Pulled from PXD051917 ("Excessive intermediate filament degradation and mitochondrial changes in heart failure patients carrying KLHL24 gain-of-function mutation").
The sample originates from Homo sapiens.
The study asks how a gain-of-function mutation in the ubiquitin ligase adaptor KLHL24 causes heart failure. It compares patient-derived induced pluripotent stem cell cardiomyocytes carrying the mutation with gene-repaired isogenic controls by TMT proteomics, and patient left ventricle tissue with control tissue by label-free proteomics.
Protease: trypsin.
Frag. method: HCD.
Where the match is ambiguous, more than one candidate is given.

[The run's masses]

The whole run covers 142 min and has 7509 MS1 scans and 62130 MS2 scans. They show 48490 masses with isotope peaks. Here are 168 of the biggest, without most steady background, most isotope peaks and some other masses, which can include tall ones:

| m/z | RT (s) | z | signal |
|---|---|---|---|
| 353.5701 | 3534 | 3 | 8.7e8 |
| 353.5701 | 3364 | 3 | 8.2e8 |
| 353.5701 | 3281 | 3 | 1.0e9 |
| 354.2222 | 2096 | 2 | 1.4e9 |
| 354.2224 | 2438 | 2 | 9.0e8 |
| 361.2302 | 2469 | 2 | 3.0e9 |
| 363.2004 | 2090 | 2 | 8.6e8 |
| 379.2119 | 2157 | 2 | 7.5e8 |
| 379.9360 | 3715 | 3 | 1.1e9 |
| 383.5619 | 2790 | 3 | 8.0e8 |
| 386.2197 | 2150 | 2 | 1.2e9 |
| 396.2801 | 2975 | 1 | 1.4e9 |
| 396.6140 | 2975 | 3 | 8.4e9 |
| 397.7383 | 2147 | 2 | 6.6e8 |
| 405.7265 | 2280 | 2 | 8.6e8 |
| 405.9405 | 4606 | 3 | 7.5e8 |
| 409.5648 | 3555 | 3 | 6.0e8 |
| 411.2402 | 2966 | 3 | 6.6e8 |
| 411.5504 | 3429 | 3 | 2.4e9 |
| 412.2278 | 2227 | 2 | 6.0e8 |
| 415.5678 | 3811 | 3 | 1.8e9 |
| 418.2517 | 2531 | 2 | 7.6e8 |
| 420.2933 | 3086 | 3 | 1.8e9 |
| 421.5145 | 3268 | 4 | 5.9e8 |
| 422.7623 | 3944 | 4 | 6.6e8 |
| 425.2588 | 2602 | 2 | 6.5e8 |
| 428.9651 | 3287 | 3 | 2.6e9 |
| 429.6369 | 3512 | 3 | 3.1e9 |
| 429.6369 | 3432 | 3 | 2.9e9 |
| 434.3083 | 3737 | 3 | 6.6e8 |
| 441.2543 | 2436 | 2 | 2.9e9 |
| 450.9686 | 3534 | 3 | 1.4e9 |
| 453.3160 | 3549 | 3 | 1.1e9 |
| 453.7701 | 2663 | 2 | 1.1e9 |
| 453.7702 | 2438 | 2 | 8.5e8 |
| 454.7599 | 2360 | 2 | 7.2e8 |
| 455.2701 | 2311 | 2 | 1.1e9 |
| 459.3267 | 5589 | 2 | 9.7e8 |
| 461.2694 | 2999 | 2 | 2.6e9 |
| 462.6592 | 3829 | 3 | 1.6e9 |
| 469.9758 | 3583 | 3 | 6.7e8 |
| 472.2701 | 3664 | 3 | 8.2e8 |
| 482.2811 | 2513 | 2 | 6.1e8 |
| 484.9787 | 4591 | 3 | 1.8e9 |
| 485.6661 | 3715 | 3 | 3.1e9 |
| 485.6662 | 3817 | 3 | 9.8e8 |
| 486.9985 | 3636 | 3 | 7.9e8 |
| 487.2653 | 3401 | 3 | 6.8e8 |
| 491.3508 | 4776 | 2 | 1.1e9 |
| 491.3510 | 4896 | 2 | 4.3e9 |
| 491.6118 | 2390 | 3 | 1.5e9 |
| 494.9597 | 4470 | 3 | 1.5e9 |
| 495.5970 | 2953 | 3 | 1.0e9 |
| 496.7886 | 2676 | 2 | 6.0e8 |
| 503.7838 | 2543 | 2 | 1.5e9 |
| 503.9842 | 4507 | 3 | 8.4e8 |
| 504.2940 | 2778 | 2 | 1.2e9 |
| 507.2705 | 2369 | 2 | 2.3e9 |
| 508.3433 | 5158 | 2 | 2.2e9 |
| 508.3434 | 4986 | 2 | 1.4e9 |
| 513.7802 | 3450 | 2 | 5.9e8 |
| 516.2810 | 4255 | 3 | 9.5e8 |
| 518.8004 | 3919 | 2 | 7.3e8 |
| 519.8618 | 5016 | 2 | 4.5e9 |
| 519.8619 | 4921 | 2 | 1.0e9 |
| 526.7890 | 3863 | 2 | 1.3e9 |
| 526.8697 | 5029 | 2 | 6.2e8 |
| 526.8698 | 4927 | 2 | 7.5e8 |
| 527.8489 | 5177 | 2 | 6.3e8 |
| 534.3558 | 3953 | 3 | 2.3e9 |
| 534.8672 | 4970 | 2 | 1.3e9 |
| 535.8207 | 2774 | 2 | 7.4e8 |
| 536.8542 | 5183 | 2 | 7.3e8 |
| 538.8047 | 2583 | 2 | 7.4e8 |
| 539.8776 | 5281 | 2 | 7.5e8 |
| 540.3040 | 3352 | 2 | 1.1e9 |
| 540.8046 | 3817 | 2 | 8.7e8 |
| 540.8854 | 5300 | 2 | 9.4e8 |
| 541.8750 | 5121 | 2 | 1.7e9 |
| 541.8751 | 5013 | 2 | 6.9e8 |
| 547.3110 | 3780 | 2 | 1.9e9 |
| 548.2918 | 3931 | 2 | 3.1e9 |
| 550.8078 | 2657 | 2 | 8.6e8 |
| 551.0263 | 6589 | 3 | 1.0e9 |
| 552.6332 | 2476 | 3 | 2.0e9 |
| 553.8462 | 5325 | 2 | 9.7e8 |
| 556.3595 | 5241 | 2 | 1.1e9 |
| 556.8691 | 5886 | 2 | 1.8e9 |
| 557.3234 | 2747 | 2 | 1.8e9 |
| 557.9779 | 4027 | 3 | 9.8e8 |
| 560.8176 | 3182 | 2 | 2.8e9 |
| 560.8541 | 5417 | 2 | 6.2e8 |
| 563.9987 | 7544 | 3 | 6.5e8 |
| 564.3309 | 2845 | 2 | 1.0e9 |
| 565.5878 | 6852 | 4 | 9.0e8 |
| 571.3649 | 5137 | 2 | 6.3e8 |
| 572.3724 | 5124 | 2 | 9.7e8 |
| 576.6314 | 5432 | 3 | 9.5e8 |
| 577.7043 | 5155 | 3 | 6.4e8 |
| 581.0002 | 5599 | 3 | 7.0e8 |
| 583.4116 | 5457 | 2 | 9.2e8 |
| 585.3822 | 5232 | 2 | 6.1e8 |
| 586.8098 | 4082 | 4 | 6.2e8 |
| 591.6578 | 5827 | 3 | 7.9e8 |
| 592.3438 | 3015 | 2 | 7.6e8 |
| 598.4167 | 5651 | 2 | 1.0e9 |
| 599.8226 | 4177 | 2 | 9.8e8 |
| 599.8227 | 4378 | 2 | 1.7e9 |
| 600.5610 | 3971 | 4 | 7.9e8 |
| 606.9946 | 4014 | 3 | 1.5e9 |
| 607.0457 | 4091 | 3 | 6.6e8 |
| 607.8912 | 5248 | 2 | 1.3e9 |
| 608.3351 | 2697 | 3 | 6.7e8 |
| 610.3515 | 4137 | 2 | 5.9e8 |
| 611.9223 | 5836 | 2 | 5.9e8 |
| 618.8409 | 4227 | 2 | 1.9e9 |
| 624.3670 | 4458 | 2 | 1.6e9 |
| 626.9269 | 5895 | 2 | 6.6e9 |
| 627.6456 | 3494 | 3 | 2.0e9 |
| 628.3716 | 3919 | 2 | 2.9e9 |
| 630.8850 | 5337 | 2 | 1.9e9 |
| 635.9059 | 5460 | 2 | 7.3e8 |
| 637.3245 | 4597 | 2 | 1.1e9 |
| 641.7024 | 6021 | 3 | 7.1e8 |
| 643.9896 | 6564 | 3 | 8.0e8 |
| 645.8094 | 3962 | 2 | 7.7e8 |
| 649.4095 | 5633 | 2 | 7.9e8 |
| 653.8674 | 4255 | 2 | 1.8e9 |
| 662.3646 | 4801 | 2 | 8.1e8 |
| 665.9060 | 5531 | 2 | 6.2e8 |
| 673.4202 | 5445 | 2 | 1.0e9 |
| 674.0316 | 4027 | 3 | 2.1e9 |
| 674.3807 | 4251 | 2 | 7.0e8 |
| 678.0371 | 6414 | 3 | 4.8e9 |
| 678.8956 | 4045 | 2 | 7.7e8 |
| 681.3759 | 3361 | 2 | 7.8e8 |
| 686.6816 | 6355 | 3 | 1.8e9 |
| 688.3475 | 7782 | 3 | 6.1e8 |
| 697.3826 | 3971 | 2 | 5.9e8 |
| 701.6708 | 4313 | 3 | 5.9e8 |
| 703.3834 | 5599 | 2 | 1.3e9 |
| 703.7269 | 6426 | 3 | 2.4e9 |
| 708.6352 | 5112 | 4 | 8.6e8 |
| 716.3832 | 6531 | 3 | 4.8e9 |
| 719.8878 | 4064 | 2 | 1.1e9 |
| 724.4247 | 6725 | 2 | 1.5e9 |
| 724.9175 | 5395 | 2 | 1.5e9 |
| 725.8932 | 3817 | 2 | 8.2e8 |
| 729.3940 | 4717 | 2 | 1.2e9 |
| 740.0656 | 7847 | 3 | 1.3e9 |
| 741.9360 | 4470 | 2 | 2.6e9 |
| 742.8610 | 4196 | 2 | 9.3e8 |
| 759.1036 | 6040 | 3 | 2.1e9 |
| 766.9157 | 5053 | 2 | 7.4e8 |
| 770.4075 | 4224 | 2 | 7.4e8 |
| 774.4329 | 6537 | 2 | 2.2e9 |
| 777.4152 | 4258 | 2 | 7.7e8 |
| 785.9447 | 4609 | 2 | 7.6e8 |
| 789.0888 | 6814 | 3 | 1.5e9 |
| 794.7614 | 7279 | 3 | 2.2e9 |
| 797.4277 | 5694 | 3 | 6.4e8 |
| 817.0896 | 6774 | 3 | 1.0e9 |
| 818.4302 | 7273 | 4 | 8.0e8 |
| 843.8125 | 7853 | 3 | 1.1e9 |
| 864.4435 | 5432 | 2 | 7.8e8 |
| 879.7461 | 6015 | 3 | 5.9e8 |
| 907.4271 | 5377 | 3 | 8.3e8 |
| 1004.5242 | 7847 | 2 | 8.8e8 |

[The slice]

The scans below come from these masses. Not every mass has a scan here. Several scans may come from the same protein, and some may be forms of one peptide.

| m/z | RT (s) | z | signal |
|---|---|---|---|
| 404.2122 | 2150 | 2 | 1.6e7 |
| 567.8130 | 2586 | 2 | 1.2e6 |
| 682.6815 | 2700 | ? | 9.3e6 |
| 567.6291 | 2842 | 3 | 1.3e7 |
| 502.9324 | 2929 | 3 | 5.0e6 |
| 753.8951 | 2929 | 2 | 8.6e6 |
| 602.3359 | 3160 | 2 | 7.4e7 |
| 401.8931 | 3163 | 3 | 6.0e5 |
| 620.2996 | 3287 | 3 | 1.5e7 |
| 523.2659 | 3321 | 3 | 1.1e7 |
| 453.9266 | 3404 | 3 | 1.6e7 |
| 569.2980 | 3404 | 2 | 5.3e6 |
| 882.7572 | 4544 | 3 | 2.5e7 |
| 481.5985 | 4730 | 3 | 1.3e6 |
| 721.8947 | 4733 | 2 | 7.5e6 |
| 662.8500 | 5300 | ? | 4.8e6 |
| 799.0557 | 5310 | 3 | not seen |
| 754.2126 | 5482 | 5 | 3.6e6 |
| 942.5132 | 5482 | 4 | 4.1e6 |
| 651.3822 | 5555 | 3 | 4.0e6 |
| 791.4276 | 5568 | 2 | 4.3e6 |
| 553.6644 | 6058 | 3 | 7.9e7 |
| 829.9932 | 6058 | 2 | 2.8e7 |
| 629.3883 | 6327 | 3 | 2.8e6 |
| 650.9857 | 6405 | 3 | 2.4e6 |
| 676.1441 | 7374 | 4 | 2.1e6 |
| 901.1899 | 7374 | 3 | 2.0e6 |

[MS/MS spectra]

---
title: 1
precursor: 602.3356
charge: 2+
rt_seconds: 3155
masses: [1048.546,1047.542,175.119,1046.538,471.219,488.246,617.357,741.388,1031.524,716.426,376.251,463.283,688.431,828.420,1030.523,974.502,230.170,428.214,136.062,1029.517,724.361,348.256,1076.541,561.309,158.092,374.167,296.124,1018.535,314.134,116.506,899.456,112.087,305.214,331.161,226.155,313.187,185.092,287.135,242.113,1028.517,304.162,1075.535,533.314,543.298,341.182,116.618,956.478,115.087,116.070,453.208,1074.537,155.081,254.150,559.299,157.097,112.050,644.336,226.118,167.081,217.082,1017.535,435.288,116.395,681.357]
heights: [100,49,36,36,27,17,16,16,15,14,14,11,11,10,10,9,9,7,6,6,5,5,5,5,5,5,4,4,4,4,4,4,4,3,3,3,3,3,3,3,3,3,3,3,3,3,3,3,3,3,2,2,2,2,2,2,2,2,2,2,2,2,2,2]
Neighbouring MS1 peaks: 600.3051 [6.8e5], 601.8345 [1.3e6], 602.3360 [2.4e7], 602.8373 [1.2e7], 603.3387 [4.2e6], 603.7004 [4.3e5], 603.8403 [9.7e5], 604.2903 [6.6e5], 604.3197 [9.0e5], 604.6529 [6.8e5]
Marked peaks:
y1	175.119
y2	304.162
y4	488.246
y6	644.336
y7	741.388
y8	828.420
b1	376.251
b2	463.283
b4	617.357
b5	716.426
y1-NH3	158.092
y2-NH3	287.135
y3-NH3	374.167
y4-NH3	471.219
y7-NH3	724.361
a1	348.256
a2	435.288
a5	688.431
int. SPG	242.113
int. PGV	254.150
int. PSE-H2O	296.124
int. PSE	314.134
int. SPGV	341.182
imm R-NH3	112.087
tag ion	305.214
Leading candidate: [TMTpro]-ASPGVPSER, probability 99%
Protein: Latent-transforming growth factor beta-binding protein 1 (LTBP1, Q14766)

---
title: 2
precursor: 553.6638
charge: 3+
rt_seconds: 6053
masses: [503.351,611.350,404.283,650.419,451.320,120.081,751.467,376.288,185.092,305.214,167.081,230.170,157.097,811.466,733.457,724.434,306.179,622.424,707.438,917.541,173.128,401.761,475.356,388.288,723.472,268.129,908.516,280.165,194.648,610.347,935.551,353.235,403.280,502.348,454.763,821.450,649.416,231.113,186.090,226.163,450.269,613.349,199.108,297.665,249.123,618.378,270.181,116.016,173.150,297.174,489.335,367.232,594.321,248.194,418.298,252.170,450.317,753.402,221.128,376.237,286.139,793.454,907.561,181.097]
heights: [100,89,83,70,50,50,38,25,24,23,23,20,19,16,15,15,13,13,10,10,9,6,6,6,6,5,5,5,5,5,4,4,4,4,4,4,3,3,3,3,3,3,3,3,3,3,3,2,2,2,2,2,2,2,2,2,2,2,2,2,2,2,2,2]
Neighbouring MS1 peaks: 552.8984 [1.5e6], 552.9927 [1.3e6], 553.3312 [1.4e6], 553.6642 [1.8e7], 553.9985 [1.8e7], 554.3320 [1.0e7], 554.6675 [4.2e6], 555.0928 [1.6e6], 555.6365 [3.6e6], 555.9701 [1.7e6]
Marked peaks:
y1	451.320
y1++	226.163
y2	611.350
y2++	306.179
y3	724.434
y4	811.466
y5	908.516
y5++	454.763
b1	404.283
b2	503.351
b3	650.419
b4	751.467
b6	935.551
y2-NH3	594.321
y2-NH3++	297.665
y4-H2O	793.454
b4-H2O	733.457
b6-H2O	917.541
a1	376.288
a2	475.356
a3	622.424
a4	723.472
a6	907.561
int. PS-CO	157.097
int. PS-H2O	167.081
int. TP-H2O	181.097
int. PS	185.092
int. TP	199.108
int. FT-CO	221.128
int. FT-H2O	231.113
int. FT	249.123
int. TPS-H2O	268.129
int. TPS	286.139
imm F	120.081
tag ion	305.214
Leading candidate: [TMTpro]-VVFTPSIC[Carbamidomethyl]K[TMTpro], probability 99%
Protein: Latent-transforming growth factor beta-binding protein 1 (LTBP1, Q14766)

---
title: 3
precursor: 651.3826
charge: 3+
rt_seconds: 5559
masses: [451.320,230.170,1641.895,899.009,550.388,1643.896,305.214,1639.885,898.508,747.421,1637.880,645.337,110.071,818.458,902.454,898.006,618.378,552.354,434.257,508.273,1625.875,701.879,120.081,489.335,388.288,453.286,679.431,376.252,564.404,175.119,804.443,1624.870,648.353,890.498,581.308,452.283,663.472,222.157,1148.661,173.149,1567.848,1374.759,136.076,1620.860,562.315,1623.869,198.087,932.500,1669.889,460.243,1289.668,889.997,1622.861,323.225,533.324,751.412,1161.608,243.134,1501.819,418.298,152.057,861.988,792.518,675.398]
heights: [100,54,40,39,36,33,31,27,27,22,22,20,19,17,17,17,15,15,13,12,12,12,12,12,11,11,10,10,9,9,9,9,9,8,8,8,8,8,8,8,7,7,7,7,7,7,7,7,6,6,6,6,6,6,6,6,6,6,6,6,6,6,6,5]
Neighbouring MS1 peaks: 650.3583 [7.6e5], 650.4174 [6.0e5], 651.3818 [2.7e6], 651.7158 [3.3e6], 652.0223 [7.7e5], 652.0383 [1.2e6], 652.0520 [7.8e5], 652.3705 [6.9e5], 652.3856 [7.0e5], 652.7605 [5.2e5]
Marked peaks:
y1	451.320
y2	550.388
y3	663.472
b1	434.257
b2	533.324
b3	648.353
b5++	460.243
b7	1161.608
b7++	581.308
b8	1289.668
b8++	645.337
b9++	701.879
b10	1501.819
b10++	751.412
b5-NH3	902.454
b6-NH3++	508.273
tag ion	305.214
Leading candidate: [TMTpro]-EVDRDIEQIVK[TMTpro], probability 99%
Protein: LysM and putative peptidoglycan-binding domain-containing protein 3 (LYSMD3, Q7Z3D4)
Likely co-fragmented peptide: [TMTpro]-ALEEANTELEVK[TMTpro] (3+), giving b2 489.335, b3 618.378, y3 679.431, b4 747.421, y4 792.518, b5 818.458, b6 932.500

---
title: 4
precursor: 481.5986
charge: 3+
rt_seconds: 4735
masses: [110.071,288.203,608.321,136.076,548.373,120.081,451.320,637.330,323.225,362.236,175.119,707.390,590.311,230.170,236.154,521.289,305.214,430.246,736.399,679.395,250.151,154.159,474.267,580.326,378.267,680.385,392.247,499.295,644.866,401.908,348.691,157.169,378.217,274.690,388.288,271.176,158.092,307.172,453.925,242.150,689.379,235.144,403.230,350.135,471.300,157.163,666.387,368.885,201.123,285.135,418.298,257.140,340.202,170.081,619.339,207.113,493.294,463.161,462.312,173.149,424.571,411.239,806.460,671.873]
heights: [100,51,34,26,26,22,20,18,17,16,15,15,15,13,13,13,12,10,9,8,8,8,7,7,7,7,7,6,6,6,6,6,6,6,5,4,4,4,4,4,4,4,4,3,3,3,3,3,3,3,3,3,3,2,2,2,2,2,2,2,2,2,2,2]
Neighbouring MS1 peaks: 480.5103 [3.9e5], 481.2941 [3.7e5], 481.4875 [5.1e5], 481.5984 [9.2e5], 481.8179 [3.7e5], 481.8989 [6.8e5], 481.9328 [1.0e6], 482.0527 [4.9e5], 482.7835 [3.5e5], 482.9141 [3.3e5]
Marked peaks:
y1	175.119
y2	288.203
y3	403.230
y4	474.267
y5	637.330
y6	736.399
b1	392.247
b2	521.289
b3	608.321
b4	707.390
b5	806.460
y1-NH3	158.092
y2-NH3	271.176
b3-H2O	590.311
b4-H2O	689.379
a2	493.294
a3	580.326
a4	679.395
int. YAD	350.135
imm Y	136.076
tag ion	305.214
Leading candidate: [TMTpro]-SESVVYADIR, probability 99%
Protein: Myelin protein zero-like protein 1 (MPZL1, O95297)

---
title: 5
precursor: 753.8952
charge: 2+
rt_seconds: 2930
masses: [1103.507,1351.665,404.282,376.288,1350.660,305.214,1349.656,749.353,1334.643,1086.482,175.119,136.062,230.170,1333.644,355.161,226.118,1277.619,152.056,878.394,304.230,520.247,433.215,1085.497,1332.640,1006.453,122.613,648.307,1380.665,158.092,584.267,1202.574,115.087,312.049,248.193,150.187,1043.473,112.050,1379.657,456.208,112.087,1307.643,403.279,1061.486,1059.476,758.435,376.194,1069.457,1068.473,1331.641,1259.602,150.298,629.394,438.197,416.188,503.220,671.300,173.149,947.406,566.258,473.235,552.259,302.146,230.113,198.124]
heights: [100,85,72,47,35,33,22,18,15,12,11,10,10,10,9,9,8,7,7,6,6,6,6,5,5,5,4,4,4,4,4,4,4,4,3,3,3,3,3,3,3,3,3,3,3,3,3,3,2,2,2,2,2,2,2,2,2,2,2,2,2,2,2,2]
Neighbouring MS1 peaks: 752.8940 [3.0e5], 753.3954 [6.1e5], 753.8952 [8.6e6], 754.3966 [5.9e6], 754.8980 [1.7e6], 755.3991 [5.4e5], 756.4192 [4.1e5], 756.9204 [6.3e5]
Marked peaks:
y1	175.119
y4	376.194
y5	433.215
y6	520.247
y7	648.307
y8	749.353
y9	878.394
y10	1006.453
y11	1103.507
y11++	552.259
b1	404.282
b3	629.394
b4	758.435
y1-NH3	158.092
y3-NH3	302.146
y5-NH3	416.188
y6-NH3	503.220
y11-H2O	1085.497
y11-NH3	1086.482
a1	376.288
int. PQ-CO	198.124
int. PQ	226.118
int. TQ	230.113
int. PQE	355.161
int. PQET	456.208
int. PQETQ	584.267
int. PQETQS	671.300
imm R-NH3	112.087
tag ion	305.214
Leading candidate: [TMTpro]-VPQETQSGGGSR, probability 99%
Protein: Latent-transforming growth factor beta-binding protein 1 (LTBP1, Q14766)

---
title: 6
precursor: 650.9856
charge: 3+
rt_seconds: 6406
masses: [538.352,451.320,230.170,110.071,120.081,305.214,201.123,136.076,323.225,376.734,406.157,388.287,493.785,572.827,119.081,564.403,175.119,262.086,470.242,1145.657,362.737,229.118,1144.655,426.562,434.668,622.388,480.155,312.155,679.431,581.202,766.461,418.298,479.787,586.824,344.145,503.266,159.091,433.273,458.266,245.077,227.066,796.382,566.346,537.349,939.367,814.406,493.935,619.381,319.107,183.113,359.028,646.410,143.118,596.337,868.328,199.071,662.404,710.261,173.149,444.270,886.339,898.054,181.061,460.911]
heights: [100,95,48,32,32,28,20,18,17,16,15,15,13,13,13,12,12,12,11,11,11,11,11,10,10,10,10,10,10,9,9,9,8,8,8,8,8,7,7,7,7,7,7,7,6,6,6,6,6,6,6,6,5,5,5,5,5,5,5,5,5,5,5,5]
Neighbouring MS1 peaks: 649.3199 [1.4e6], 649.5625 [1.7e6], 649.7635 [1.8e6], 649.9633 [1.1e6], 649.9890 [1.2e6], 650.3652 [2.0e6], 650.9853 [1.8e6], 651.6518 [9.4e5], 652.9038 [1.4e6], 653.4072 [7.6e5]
Marked peaks: no ion series assigned
Leading candidate: none found

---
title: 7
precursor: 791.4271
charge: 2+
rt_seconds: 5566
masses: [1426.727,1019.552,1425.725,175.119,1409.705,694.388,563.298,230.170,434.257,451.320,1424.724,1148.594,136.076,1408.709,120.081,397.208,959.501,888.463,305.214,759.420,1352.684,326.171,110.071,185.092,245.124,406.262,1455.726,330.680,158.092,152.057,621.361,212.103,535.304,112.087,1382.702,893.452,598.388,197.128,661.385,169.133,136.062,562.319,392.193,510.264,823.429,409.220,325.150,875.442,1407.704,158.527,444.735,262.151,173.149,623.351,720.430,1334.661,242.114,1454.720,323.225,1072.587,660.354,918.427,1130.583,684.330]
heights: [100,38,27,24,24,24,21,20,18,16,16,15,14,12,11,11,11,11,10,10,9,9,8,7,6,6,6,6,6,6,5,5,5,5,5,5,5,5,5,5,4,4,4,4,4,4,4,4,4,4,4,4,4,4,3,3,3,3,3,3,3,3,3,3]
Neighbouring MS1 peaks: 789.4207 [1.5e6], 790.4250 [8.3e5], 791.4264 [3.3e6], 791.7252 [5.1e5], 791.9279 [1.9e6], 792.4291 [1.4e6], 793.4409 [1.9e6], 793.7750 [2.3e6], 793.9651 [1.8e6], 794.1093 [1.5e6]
Marked peaks:
y1	175.119
y2	262.151
y3	409.220
y4	510.264
y5	623.351
y6	694.388
y7	823.429
y9	1019.552
y10	1148.594
b1	434.257
b2	563.298
b3	660.354
b4	759.420
b5	888.463
b6	959.501
b7	1072.587
y1-NH3	158.092
y2-NH3	245.124
y3-NH3	392.193
y10-H2O	1130.583
a1	406.262
a2	535.304
int. EPV	326.171
int. PVEA	397.208
imm R-NH3	112.087
imm F	120.081
tag ion	305.214
Leading candidate: [TMTpro]-EEPVEALTFSR, probability 99%
Protein: Latent-transforming growth factor beta-binding protein 1 (LTBP1, Q14766)

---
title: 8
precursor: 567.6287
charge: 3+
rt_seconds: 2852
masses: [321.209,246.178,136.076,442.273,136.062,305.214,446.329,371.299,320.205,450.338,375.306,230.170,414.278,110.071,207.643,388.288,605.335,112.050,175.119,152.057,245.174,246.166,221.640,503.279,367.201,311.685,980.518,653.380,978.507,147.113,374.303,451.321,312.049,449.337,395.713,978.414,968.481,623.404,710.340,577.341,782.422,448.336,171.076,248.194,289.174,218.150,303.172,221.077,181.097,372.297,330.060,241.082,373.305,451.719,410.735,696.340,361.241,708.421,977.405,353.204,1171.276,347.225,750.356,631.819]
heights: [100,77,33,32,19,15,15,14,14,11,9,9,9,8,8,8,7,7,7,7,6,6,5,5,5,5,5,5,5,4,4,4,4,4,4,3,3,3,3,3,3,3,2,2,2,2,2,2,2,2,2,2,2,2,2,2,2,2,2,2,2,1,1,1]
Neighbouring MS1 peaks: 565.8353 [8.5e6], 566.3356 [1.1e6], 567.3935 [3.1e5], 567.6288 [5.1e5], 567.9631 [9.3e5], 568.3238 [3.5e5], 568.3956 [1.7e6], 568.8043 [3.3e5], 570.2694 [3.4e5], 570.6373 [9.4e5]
Marked peaks:
y2	221.077
y3	653.380
y4	782.422
y6	968.481
b1	442.273
b1++	221.640
b2	605.335
b2++	303.172
b3++	367.201
b4++	395.713
b5-NH3++	451.719
a1	414.278
a2	577.341
imm H	110.071
imm Y	136.076
tag ion	305.214
Leading candidate: [TMTpro]-HYQGEEK[TMTpro]SD, probability 99%
Protein: General transcription factor IIF subunit 2 (GTF2F2, P13984)

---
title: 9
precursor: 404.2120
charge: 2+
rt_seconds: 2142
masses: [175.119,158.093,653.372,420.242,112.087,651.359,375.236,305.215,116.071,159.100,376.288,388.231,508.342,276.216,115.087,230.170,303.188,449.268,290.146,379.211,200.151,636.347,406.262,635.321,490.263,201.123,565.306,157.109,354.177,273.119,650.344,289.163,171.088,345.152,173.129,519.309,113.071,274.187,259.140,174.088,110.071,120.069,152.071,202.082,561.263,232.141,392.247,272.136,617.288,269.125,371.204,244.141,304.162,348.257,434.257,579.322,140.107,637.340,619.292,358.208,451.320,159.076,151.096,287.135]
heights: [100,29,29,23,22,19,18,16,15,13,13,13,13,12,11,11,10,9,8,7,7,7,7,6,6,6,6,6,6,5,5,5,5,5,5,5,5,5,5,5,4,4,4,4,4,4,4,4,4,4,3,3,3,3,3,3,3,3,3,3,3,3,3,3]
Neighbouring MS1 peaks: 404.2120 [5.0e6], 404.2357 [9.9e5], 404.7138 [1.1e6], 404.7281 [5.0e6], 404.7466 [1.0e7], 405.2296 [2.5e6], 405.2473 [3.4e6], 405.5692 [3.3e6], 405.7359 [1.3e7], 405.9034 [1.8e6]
Marked peaks: no ion series assigned
Leading candidate: not identified

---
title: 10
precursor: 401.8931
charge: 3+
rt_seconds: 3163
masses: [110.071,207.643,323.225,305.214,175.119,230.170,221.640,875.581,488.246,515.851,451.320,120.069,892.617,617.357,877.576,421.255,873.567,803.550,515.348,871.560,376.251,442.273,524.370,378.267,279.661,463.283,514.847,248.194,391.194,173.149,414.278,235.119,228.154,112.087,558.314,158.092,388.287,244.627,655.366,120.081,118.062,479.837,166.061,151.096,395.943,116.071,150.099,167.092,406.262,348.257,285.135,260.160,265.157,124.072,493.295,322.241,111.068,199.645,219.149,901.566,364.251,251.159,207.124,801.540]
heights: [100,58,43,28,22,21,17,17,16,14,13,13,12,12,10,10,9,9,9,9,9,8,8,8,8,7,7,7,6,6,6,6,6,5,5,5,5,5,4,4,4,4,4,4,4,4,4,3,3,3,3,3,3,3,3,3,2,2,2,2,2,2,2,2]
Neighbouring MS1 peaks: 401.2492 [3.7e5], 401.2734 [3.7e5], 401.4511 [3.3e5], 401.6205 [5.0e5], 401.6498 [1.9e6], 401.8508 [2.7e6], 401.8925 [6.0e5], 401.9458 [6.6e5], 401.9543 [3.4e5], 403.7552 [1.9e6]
Same neutral mass as scan 1, in a different charge state and at about the same time. Shared peaks include that scan's b1, b2, b4, y1 and y4.
Marked peaks:
y1	175.119
y3	391.194
y4	488.246
y4++	244.627
b1	376.251
b2	463.283
b4	617.357
y1-NH3	158.092
a1	348.257
imm R-NH3	112.087
tag ion	305.214
Leading candidate: [TMTpro]-ASPGVPSER, probability 90%
Protein: Latent-transforming growth factor beta-binding protein 1 (LTBP1, Q14766)

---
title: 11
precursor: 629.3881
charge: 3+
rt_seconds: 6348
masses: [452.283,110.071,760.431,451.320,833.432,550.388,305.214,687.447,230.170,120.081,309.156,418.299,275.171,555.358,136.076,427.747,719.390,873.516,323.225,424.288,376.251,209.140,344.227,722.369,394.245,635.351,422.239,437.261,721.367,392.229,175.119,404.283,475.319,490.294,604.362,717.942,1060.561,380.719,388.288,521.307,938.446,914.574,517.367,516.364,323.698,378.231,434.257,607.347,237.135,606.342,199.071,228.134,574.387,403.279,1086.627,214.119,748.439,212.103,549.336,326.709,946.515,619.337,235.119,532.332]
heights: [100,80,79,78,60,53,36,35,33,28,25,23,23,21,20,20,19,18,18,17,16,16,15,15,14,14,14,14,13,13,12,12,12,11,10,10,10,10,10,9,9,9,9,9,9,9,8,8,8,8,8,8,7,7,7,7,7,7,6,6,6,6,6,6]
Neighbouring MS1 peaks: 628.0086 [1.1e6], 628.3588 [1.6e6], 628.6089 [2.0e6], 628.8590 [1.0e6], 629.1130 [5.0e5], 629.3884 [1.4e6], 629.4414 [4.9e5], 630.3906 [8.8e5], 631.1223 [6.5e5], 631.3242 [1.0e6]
Marked peaks:
y1	451.320
y2	550.388
y3	687.447
y3++	344.227
y5	914.574
y10++	717.942
b1	452.283
b2	549.336
b4	760.431
b5	873.516
b7	1086.627
y7-NH3++	555.358
a1	424.288
int. HV-CO	209.140
int. PN	212.103
int. VN	214.119
int. NI	228.134
int. HV	237.135
int. PPN	309.156
int. PPNI	422.239
int. PPNIV	521.307
int. PPNIVN	635.351
imm H	110.071
imm F	120.081
tag ion	305.214
Leading candidate: [TMTpro]-FPPNIVNIHVK[TMTpro], probability 99%
Protein: Latent-transforming growth factor beta-binding protein 1 (LTBP1, Q14766)

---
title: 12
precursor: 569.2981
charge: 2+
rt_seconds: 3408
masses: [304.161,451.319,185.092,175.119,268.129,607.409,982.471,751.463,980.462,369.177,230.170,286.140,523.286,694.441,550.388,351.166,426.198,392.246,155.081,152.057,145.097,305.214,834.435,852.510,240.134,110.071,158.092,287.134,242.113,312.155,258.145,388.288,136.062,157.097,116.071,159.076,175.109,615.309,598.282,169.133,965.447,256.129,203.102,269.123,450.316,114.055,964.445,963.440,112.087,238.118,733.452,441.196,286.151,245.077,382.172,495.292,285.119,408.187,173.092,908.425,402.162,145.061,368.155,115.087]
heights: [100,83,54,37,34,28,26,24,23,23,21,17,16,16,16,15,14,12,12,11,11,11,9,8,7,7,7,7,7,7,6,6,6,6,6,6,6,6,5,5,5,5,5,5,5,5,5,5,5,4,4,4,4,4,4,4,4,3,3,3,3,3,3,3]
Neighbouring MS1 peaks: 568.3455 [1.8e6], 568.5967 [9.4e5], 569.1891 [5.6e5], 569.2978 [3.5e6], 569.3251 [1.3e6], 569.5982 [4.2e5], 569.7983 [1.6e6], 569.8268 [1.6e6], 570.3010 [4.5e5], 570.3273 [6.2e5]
Marked peaks:
y1	175.119
y2	304.161
y5	615.309
b1	392.246
b2	523.286
b5	834.435
y1-NH3	158.092
y2-H2O	286.151
y2-NH3	287.134
y3-NH3	402.162
y5-NH3	598.282
a2	495.292
int. PVD	312.155
int. PVDE	441.196
imm R-NH3	112.087
tag ion	305.214
Leading candidate: [TMTpro]-SMPVDER, probability 95%
Protein: GTP-binding protein RAD (RRAD, P55042)

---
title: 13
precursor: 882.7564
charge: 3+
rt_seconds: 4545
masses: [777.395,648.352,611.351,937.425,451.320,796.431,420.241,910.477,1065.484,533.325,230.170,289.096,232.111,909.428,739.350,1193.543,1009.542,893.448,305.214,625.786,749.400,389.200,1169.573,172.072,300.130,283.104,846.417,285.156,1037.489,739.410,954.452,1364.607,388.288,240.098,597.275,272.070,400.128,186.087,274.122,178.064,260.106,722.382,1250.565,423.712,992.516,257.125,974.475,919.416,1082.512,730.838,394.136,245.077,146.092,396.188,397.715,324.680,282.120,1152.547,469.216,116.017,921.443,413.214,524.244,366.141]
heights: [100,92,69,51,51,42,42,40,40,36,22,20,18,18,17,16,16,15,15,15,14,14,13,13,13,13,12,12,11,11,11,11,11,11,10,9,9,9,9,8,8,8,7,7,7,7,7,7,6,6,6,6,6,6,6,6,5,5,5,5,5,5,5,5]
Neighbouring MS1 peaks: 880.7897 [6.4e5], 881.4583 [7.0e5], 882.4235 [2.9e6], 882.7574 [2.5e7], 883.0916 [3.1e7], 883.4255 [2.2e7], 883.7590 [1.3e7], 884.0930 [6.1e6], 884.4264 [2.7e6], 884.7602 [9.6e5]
Marked peaks:
y1	451.320
y2	611.351
y3	739.410
y4	796.431
y5	910.477
y6	1009.542
y7	1169.573
b1	420.241
b2	533.325
b3	648.352
b4	777.395
b5	937.425
b6	1065.484
b7	1193.543
b8	1250.565
b9	1364.607
y3-NH3	722.382
y5-NH3	893.448
y6-NH3	992.516
y7-NH3	1152.547
b5-H2O	919.416
a4	749.400
a5	909.428
a6	1037.489
int. GN	172.072
int. QG	186.087
int. C[Carbamidomethyl]V-CO	232.111
int. DE	245.077
int. QQ	257.125
int. C[Carbamidomethyl]V	260.106
int. LC[Carbamidomethyl]	274.122
int. GNL	285.156
int. C[Carbamidomethyl]Q	289.096
int. QGN	300.130
int. QGNL	413.214
tag ion	305.214
Leading candidate: [TMTpro]-DIDEC[Carbamidomethyl]QQGNLC[Carbamidomethyl]VNGQC[Carbamidomethyl]K[TMTpro], probability 99%
Protein: Latent-transforming growth factor beta-binding protein 1 (LTBP1, Q14766)

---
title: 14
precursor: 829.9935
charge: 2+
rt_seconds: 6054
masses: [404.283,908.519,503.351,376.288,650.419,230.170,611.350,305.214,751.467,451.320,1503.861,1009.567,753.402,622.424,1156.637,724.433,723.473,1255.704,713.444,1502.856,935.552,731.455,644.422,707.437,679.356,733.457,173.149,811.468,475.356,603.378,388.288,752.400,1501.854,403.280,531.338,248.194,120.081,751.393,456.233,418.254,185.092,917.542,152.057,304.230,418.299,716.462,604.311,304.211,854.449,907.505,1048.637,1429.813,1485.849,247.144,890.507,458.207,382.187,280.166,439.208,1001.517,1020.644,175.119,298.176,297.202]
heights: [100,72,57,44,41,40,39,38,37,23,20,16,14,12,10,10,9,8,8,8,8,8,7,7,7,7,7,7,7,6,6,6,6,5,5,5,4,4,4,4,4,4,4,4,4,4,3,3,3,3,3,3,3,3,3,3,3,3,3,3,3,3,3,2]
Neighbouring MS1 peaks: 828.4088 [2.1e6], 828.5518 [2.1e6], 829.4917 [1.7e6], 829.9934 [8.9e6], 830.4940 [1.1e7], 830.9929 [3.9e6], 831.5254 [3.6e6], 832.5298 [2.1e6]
The same neutral mass as scan 2, in a different charge state and at about the same time. Shared peaks include scan 2's b3, b4, b6, y1, y2, y3, y4 and y5.
Marked peaks:
y1	451.320
y2	611.350
y3	724.433
y4	811.468
y5	908.519
y6	1009.567
y7	1156.637
y8	1255.704
b1	404.283
b2	503.351
b3	650.419
b4	751.467
b6	935.552
b7	1048.637
y5-H2O	890.507
b4-H2O	733.457
b6-H2O	917.542
a1	376.288
a2	475.356
a3	622.424
a4	723.473
a7	1020.644
int. PS	185.092
int. VF	247.144
int. PSI-H2O	280.166
int. PSI	298.176
int. PSIC[Carbamidomethyl]	458.207
imm F	120.081
tag ion	305.214
Leading candidate: [TMTpro]-VVFTPSIC[Carbamidomethyl]K[TMTpro], probability 99%
Protein: Latent-transforming growth factor beta-binding protein 1 (LTBP1, Q14766)

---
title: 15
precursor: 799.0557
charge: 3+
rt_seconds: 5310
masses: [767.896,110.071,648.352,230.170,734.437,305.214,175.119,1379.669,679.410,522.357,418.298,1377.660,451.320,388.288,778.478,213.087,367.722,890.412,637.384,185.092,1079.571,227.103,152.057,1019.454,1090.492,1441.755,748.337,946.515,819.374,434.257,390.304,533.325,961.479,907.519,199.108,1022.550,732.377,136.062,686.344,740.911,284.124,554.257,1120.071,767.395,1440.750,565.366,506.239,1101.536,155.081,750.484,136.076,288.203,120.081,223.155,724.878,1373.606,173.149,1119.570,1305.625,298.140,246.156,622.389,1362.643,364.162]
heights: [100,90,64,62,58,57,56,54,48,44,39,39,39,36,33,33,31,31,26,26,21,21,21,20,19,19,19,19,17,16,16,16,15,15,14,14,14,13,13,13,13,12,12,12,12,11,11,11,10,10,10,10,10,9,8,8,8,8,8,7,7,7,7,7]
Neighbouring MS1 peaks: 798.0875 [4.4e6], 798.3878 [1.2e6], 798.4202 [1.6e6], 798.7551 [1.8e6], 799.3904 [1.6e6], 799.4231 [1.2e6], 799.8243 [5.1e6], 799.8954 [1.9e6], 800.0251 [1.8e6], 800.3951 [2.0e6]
Marked peaks:
y1	175.119
y4	554.257
y6	748.337
y7	819.374
y8	890.412
y9	1019.454
y10	1090.492
y13	1373.606
b1	418.298
b2	565.366
b3	622.389
b4	679.410
b5	778.478
b6	907.519
b7	1022.550
b8	1079.571
a1	390.304
a5	750.484
int. GPE	284.124
int. PEA	298.140
imm H	110.071
imm F	120.081
imm Y	136.076
tag ion	305.214
Leading candidate: [TMTpro]-IFGGVEDGPEAEAAGHTYDR, probability 99%
Protein: GTP-binding protein RAD (RRAD, P55042)

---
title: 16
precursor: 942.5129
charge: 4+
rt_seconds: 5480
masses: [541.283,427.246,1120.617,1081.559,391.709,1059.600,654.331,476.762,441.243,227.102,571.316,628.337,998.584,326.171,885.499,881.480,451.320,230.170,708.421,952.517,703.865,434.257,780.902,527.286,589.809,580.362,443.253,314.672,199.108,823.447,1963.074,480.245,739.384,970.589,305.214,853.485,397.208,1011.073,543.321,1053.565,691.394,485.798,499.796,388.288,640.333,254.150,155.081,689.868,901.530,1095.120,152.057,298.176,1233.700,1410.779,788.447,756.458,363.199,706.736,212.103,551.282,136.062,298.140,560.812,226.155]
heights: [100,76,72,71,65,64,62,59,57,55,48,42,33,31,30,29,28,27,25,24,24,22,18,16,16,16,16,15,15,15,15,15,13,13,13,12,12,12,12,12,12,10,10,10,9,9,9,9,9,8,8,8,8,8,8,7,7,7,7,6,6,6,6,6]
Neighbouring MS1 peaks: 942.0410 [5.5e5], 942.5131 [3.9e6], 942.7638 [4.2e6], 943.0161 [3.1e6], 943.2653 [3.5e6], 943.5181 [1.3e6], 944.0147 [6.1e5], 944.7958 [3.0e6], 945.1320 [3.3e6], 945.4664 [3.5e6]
Marked peaks:
y1	451.320
y2	580.362
y3	708.421
y4	823.447
y7	1120.617
y7++	560.812
y8	1233.700
y12++	1011.073
y13++	1059.600
y13+++	706.736
y14++	1095.120
b1	434.257
b2	571.316
b3	628.337
b3++	314.672
b4++	363.199
b5++	391.709
b6	881.480
b6++	441.243
b7	952.517
b7++	476.762
b8	1081.559
b8++	541.283
b9++	589.809
b10++	654.331
b11++	703.865
b12++	739.384
y3-NH3	691.394
b13-H2O++	780.902
a2	543.321
a6	853.485
a8	1053.565
int. GP	155.081
int. EP-CO	199.108
int. GPG	212.103
int. EP	227.102
int. PGV	254.150
int. AEP	298.140
int. IPS	298.176
int. PEV	326.171
int. VAEP	397.208
int. PGVAEP	551.282
int. PPEK[TMTpro]	756.458
int. PEK[TMTpro]E	788.447
int. PPEK[TMTpro]E	885.499
int. PEK[TMTpro]EI	901.530
int. PPEK[TMTpro]EI	998.584
tag ion	305.214
Leading candidate: [TMTpro]-EHGPGVAEPEVATAPPEK[TMTpro]EIPSLDQEK[TMTpro], probability 99%
Protein: Latent-transforming growth factor beta-binding protein 1 (LTBP1, Q14766)

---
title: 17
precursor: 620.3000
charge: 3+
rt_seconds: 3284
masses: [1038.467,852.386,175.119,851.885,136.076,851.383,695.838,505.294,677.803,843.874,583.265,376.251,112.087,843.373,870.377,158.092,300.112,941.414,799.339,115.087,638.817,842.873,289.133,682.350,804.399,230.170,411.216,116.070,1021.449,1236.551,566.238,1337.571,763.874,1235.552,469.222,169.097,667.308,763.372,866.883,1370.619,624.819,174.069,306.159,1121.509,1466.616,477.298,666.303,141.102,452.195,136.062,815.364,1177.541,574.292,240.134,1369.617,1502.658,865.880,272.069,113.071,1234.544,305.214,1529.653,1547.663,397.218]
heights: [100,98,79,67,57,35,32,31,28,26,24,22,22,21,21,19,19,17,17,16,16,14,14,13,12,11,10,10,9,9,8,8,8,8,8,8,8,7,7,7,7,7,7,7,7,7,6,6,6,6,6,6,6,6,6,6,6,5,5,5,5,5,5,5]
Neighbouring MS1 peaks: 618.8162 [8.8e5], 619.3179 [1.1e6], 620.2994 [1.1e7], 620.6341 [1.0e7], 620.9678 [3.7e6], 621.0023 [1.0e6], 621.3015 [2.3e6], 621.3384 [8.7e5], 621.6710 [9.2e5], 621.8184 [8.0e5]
Marked peaks:
y1	175.119
y2	306.159
y3	469.222
y4	583.265
y6	799.339
y7	870.377
y8	941.414
y9	1038.467
y11++	677.803
b1	376.251
b2	505.294
b4++	411.216
b8++	574.292
b9++	638.817
b10++	695.838
y1-NH3	158.092
y2-NH3	289.133
y3-NH3	452.195
y4-NH3	566.238
y9-NH3	1021.449
y10-NH3	1177.541
y11-NH3	1337.571
y12-NH3	1466.616
b4-NH3	804.399
a2	477.298
int. PA-CO	141.102
int. PA	169.097
int. PAA	240.134
imm R-NH3	112.087
imm Y	136.076
tag ion	305.214
Leading candidate: [TMTpro]-AEC[Carbamidomethyl]RPAASENYMR, probability 99%
Protein: General transcription factor IIF subunit 2 (GTF2F2, P13984)

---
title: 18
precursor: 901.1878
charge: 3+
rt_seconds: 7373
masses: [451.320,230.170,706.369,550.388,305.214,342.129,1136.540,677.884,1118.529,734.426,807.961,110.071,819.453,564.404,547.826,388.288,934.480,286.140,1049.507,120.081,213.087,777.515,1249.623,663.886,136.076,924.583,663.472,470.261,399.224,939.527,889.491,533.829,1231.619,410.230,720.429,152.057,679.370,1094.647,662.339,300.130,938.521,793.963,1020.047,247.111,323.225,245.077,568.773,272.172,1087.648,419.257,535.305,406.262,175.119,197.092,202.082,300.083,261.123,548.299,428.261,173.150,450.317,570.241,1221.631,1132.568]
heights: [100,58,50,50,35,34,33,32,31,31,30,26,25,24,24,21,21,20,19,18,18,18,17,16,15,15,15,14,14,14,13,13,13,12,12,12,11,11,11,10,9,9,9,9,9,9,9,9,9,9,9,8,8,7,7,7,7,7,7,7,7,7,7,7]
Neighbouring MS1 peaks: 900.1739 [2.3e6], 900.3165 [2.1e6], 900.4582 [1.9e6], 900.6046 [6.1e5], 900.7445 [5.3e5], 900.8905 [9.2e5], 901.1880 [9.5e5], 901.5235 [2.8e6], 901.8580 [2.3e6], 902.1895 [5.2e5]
Marked peaks:
y1	451.320
y2	550.388
y3	663.472
y4	777.515
y5	924.583
y6	1087.648
b1	419.257
b2	548.299
b3	662.339
b4	1094.647
b4++	547.826
b6++	677.884
b7++	734.426
b8++	807.961
b9++	889.491
b11++	1020.047
imm F	120.081
imm Y	136.076
tag ion	305.214
Leading candidate: [TMTpro]-NENK[TMTpro]PYLFYFNIVK[TMTpro], probability 99%
Protein: Choline transporter-like protein 2 (SLC44A2, Q8IWA5)

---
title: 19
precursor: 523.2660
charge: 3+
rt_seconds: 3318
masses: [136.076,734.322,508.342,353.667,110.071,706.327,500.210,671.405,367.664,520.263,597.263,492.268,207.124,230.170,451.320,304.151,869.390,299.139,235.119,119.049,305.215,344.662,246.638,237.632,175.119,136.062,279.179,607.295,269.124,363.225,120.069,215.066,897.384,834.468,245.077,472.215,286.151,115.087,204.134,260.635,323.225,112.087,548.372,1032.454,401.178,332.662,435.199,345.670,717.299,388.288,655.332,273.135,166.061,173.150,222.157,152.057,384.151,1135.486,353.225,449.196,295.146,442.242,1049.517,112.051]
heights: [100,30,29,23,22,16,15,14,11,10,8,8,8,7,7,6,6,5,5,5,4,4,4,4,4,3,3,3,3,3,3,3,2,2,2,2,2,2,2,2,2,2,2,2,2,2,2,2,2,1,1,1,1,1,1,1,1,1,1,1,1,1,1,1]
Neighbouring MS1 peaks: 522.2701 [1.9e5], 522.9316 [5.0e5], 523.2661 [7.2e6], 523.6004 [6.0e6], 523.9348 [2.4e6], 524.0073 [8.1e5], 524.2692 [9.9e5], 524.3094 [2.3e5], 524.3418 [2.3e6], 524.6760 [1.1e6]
Marked peaks:
y1	451.320
y2	508.342
y3	671.405
y4	834.468
b2	215.066
b4	500.210
b5	597.263
b6	734.322
b6++	367.664
b7	897.384
b7++	449.196
b6-NH3	717.299
a4	472.215
a6	706.327
a7	869.390
int. PH-CO	207.124
int. PH	235.119
int. DE	245.077
int. ER	286.151
int. DER	401.178
int. ERPH	520.263
imm H	110.071
imm R-NH3	112.087
imm Y	136.076
tag ion	305.215
Leading candidate: [Acetyl]-GDERPHYYGK[TMTpro], probability 99%
Protein: Choline transporter-like protein 2 (SLC44A2, Q8IWA5)

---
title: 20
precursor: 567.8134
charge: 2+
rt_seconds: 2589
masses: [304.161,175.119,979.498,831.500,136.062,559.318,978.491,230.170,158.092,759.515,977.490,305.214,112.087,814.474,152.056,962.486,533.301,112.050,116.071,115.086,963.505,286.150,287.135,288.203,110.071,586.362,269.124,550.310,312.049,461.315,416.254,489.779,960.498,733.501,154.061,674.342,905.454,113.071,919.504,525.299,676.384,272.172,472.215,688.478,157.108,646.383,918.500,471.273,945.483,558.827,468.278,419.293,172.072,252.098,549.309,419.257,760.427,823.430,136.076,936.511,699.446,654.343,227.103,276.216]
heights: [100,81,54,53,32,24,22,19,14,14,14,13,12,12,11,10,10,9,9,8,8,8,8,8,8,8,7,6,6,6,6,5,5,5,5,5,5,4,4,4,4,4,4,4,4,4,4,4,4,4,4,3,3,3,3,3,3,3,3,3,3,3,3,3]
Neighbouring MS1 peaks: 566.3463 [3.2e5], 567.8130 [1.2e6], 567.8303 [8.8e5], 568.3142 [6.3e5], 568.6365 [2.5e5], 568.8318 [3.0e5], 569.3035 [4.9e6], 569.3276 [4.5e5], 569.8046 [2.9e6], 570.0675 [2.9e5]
Marked peaks:
y1	175.119
y2	304.161
b1	419.257
b2	533.301
b3	646.383
b4	760.427
b6	960.498
y1-H2O	157.108
y1-NH3	158.092
y2-H2O	286.150
y2-NH3	287.135
y4-NH3	472.215
imm R-NH3	112.087
tag ion	305.214
Leading candidate: [TMTpro]-NNLNAER, probability 99%
Protein: Adenomatous polyposis coli protein (APC, P25054)

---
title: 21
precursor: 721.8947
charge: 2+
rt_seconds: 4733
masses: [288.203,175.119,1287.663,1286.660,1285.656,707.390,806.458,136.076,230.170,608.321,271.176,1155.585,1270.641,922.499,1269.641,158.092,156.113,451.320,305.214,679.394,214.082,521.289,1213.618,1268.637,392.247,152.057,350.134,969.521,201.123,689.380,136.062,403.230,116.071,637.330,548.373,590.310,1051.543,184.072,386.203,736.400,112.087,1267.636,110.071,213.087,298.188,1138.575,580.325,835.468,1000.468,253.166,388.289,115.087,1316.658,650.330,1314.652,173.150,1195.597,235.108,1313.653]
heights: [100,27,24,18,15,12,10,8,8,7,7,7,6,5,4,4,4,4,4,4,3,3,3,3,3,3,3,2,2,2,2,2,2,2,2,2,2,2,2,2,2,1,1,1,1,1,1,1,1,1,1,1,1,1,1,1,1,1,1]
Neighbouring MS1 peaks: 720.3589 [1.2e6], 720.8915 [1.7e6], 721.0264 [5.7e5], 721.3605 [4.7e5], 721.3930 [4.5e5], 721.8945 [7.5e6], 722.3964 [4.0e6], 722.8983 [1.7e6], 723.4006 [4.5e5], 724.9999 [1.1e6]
The same neutral mass as scan 4, in a different charge state and at about the same time. Shared peaks include that scan's b3, b4, b5, y1, y2, y3, y5 and y6.
Marked peaks:
y1	175.119
y2	288.203
y3	403.230
y5	637.330
y6	736.400
y7	835.468
y8	922.499
y9	1051.543
b1	392.247
b2	521.289
b3	608.321
b4	707.390
b5	806.458
b6	969.521
b8	1155.585
y1-NH3	158.092
y2-NH3	271.176
y3-NH3	386.203
b3-H2O	590.310
b4-H2O	689.380
a3	580.325
a4	679.394
int. YA	235.108
int. YAD	350.134
imm R-NH3	112.087
imm Y	136.076
tag ion	305.214
Leading candidate: [TMTpro]-SESVVYADIR, probability 99%
Protein: Myelin protein zero-like protein 1 (MPZL1, O95297)

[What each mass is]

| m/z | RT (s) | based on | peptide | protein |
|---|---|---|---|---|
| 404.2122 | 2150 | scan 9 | unknown | - |
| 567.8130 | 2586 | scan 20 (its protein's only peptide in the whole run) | [TMTpro]-NNLNAER | APC (rests on one peptide) |
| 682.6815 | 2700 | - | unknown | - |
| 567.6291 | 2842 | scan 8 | [TMTpro]-HYQGEEK[TMTpro]SD | GTF2F2 |
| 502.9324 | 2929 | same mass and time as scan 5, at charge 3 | [TMTpro]-VPQETQSGGGSR | LTBP1 |
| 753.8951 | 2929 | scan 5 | [TMTpro]-VPQETQSGGGSR | LTBP1 |
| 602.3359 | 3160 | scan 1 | [TMTpro]-ASPGVPSER | LTBP1 |
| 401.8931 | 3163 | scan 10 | [TMTpro]-ASPGVPSER | LTBP1 |
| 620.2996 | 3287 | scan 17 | [TMTpro]-AEC[Carbamidomethyl]RPAASENYMR | GTF2F2 |
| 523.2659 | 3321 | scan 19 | [Acetyl]-GDERPHYYGK[TMTpro] | SLC44A2 |
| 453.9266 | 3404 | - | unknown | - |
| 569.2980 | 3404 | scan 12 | [TMTpro]-SMPVDER | RRAD |
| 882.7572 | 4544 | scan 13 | [TMTpro]-DIDEC[Carbamidomethyl]QQGNLC[Carbamidomethyl]VNGQC[Carbamidomethyl]K[TMTpro] | LTBP1 |
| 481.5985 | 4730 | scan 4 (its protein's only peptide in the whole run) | [TMTpro]-SESVVYADIR | MPZL1 (rests on one peptide) |
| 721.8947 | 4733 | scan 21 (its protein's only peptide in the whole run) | [TMTpro]-SESVVYADIR | MPZL1 (rests on one peptide) |
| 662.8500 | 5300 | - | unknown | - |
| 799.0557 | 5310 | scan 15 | [TMTpro]-IFGGVEDGPEAEAAGHTYDR | RRAD |
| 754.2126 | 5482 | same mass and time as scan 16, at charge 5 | [TMTpro]-EHGPGVAEPEVATAPPEK[TMTpro]EIPSLDQEK[TMTpro] | LTBP1 |
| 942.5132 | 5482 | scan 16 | [TMTpro]-EHGPGVAEPEVATAPPEK[TMTpro]EIPSLDQEK[TMTpro] | LTBP1 |
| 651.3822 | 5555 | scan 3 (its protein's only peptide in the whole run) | [TMTpro]-EVDRDIEQIVK[TMTpro] | LYSMD3 (rests on one peptide) |
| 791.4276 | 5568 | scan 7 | [TMTpro]-EEPVEALTFSR | LTBP1 |
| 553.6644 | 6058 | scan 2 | [TMTpro]-VVFTPSIC[Carbamidomethyl]K[TMTpro] | LTBP1 |
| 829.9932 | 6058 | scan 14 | [TMTpro]-VVFTPSIC[Carbamidomethyl]K[TMTpro] | LTBP1 |
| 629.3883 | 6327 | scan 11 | [TMTpro]-FPPNIVNIHVK[TMTpro] | LTBP1 |
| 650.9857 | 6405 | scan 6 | unknown | - |
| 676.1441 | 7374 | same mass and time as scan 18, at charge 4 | [TMTpro]-NENK[TMTpro]PYLFYFNIVK[TMTpro] | SLC44A2 |
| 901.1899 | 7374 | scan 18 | [TMTpro]-NENK[TMTpro]PYLFYFNIVK[TMTpro] | SLC44A2 |

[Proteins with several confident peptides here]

- Scans 1, 2, 5, 7, 10, 11, 13, 14 and 16: 7 peptides of Latent-transforming growth factor beta-binding protein 1 (LTBP1, Q14766). These scans cover residues 75-83, 143-154, 354-362, 478-488, 778-815 and 1079-1095 of its 1721 residues.
- Scans 8 and 17: 2 peptides of General transcription factor IIF subunit 2 (GTF2F2, P13984). These scans cover residues 114-126 and 241-249 of its 249 residues.
- Scans 12 and 15: 2 peptides of GTP-binding protein RAD (RRAD, P55042). These scans cover residues 39-45 and 110-129 of its 308 residues.
- Scans 18 and 19: 2 peptides of Choline transporter-like protein 2 (SLC44A2, Q8IWA5). These scans cover residues 2-11 and 81-94 of its 706 residues.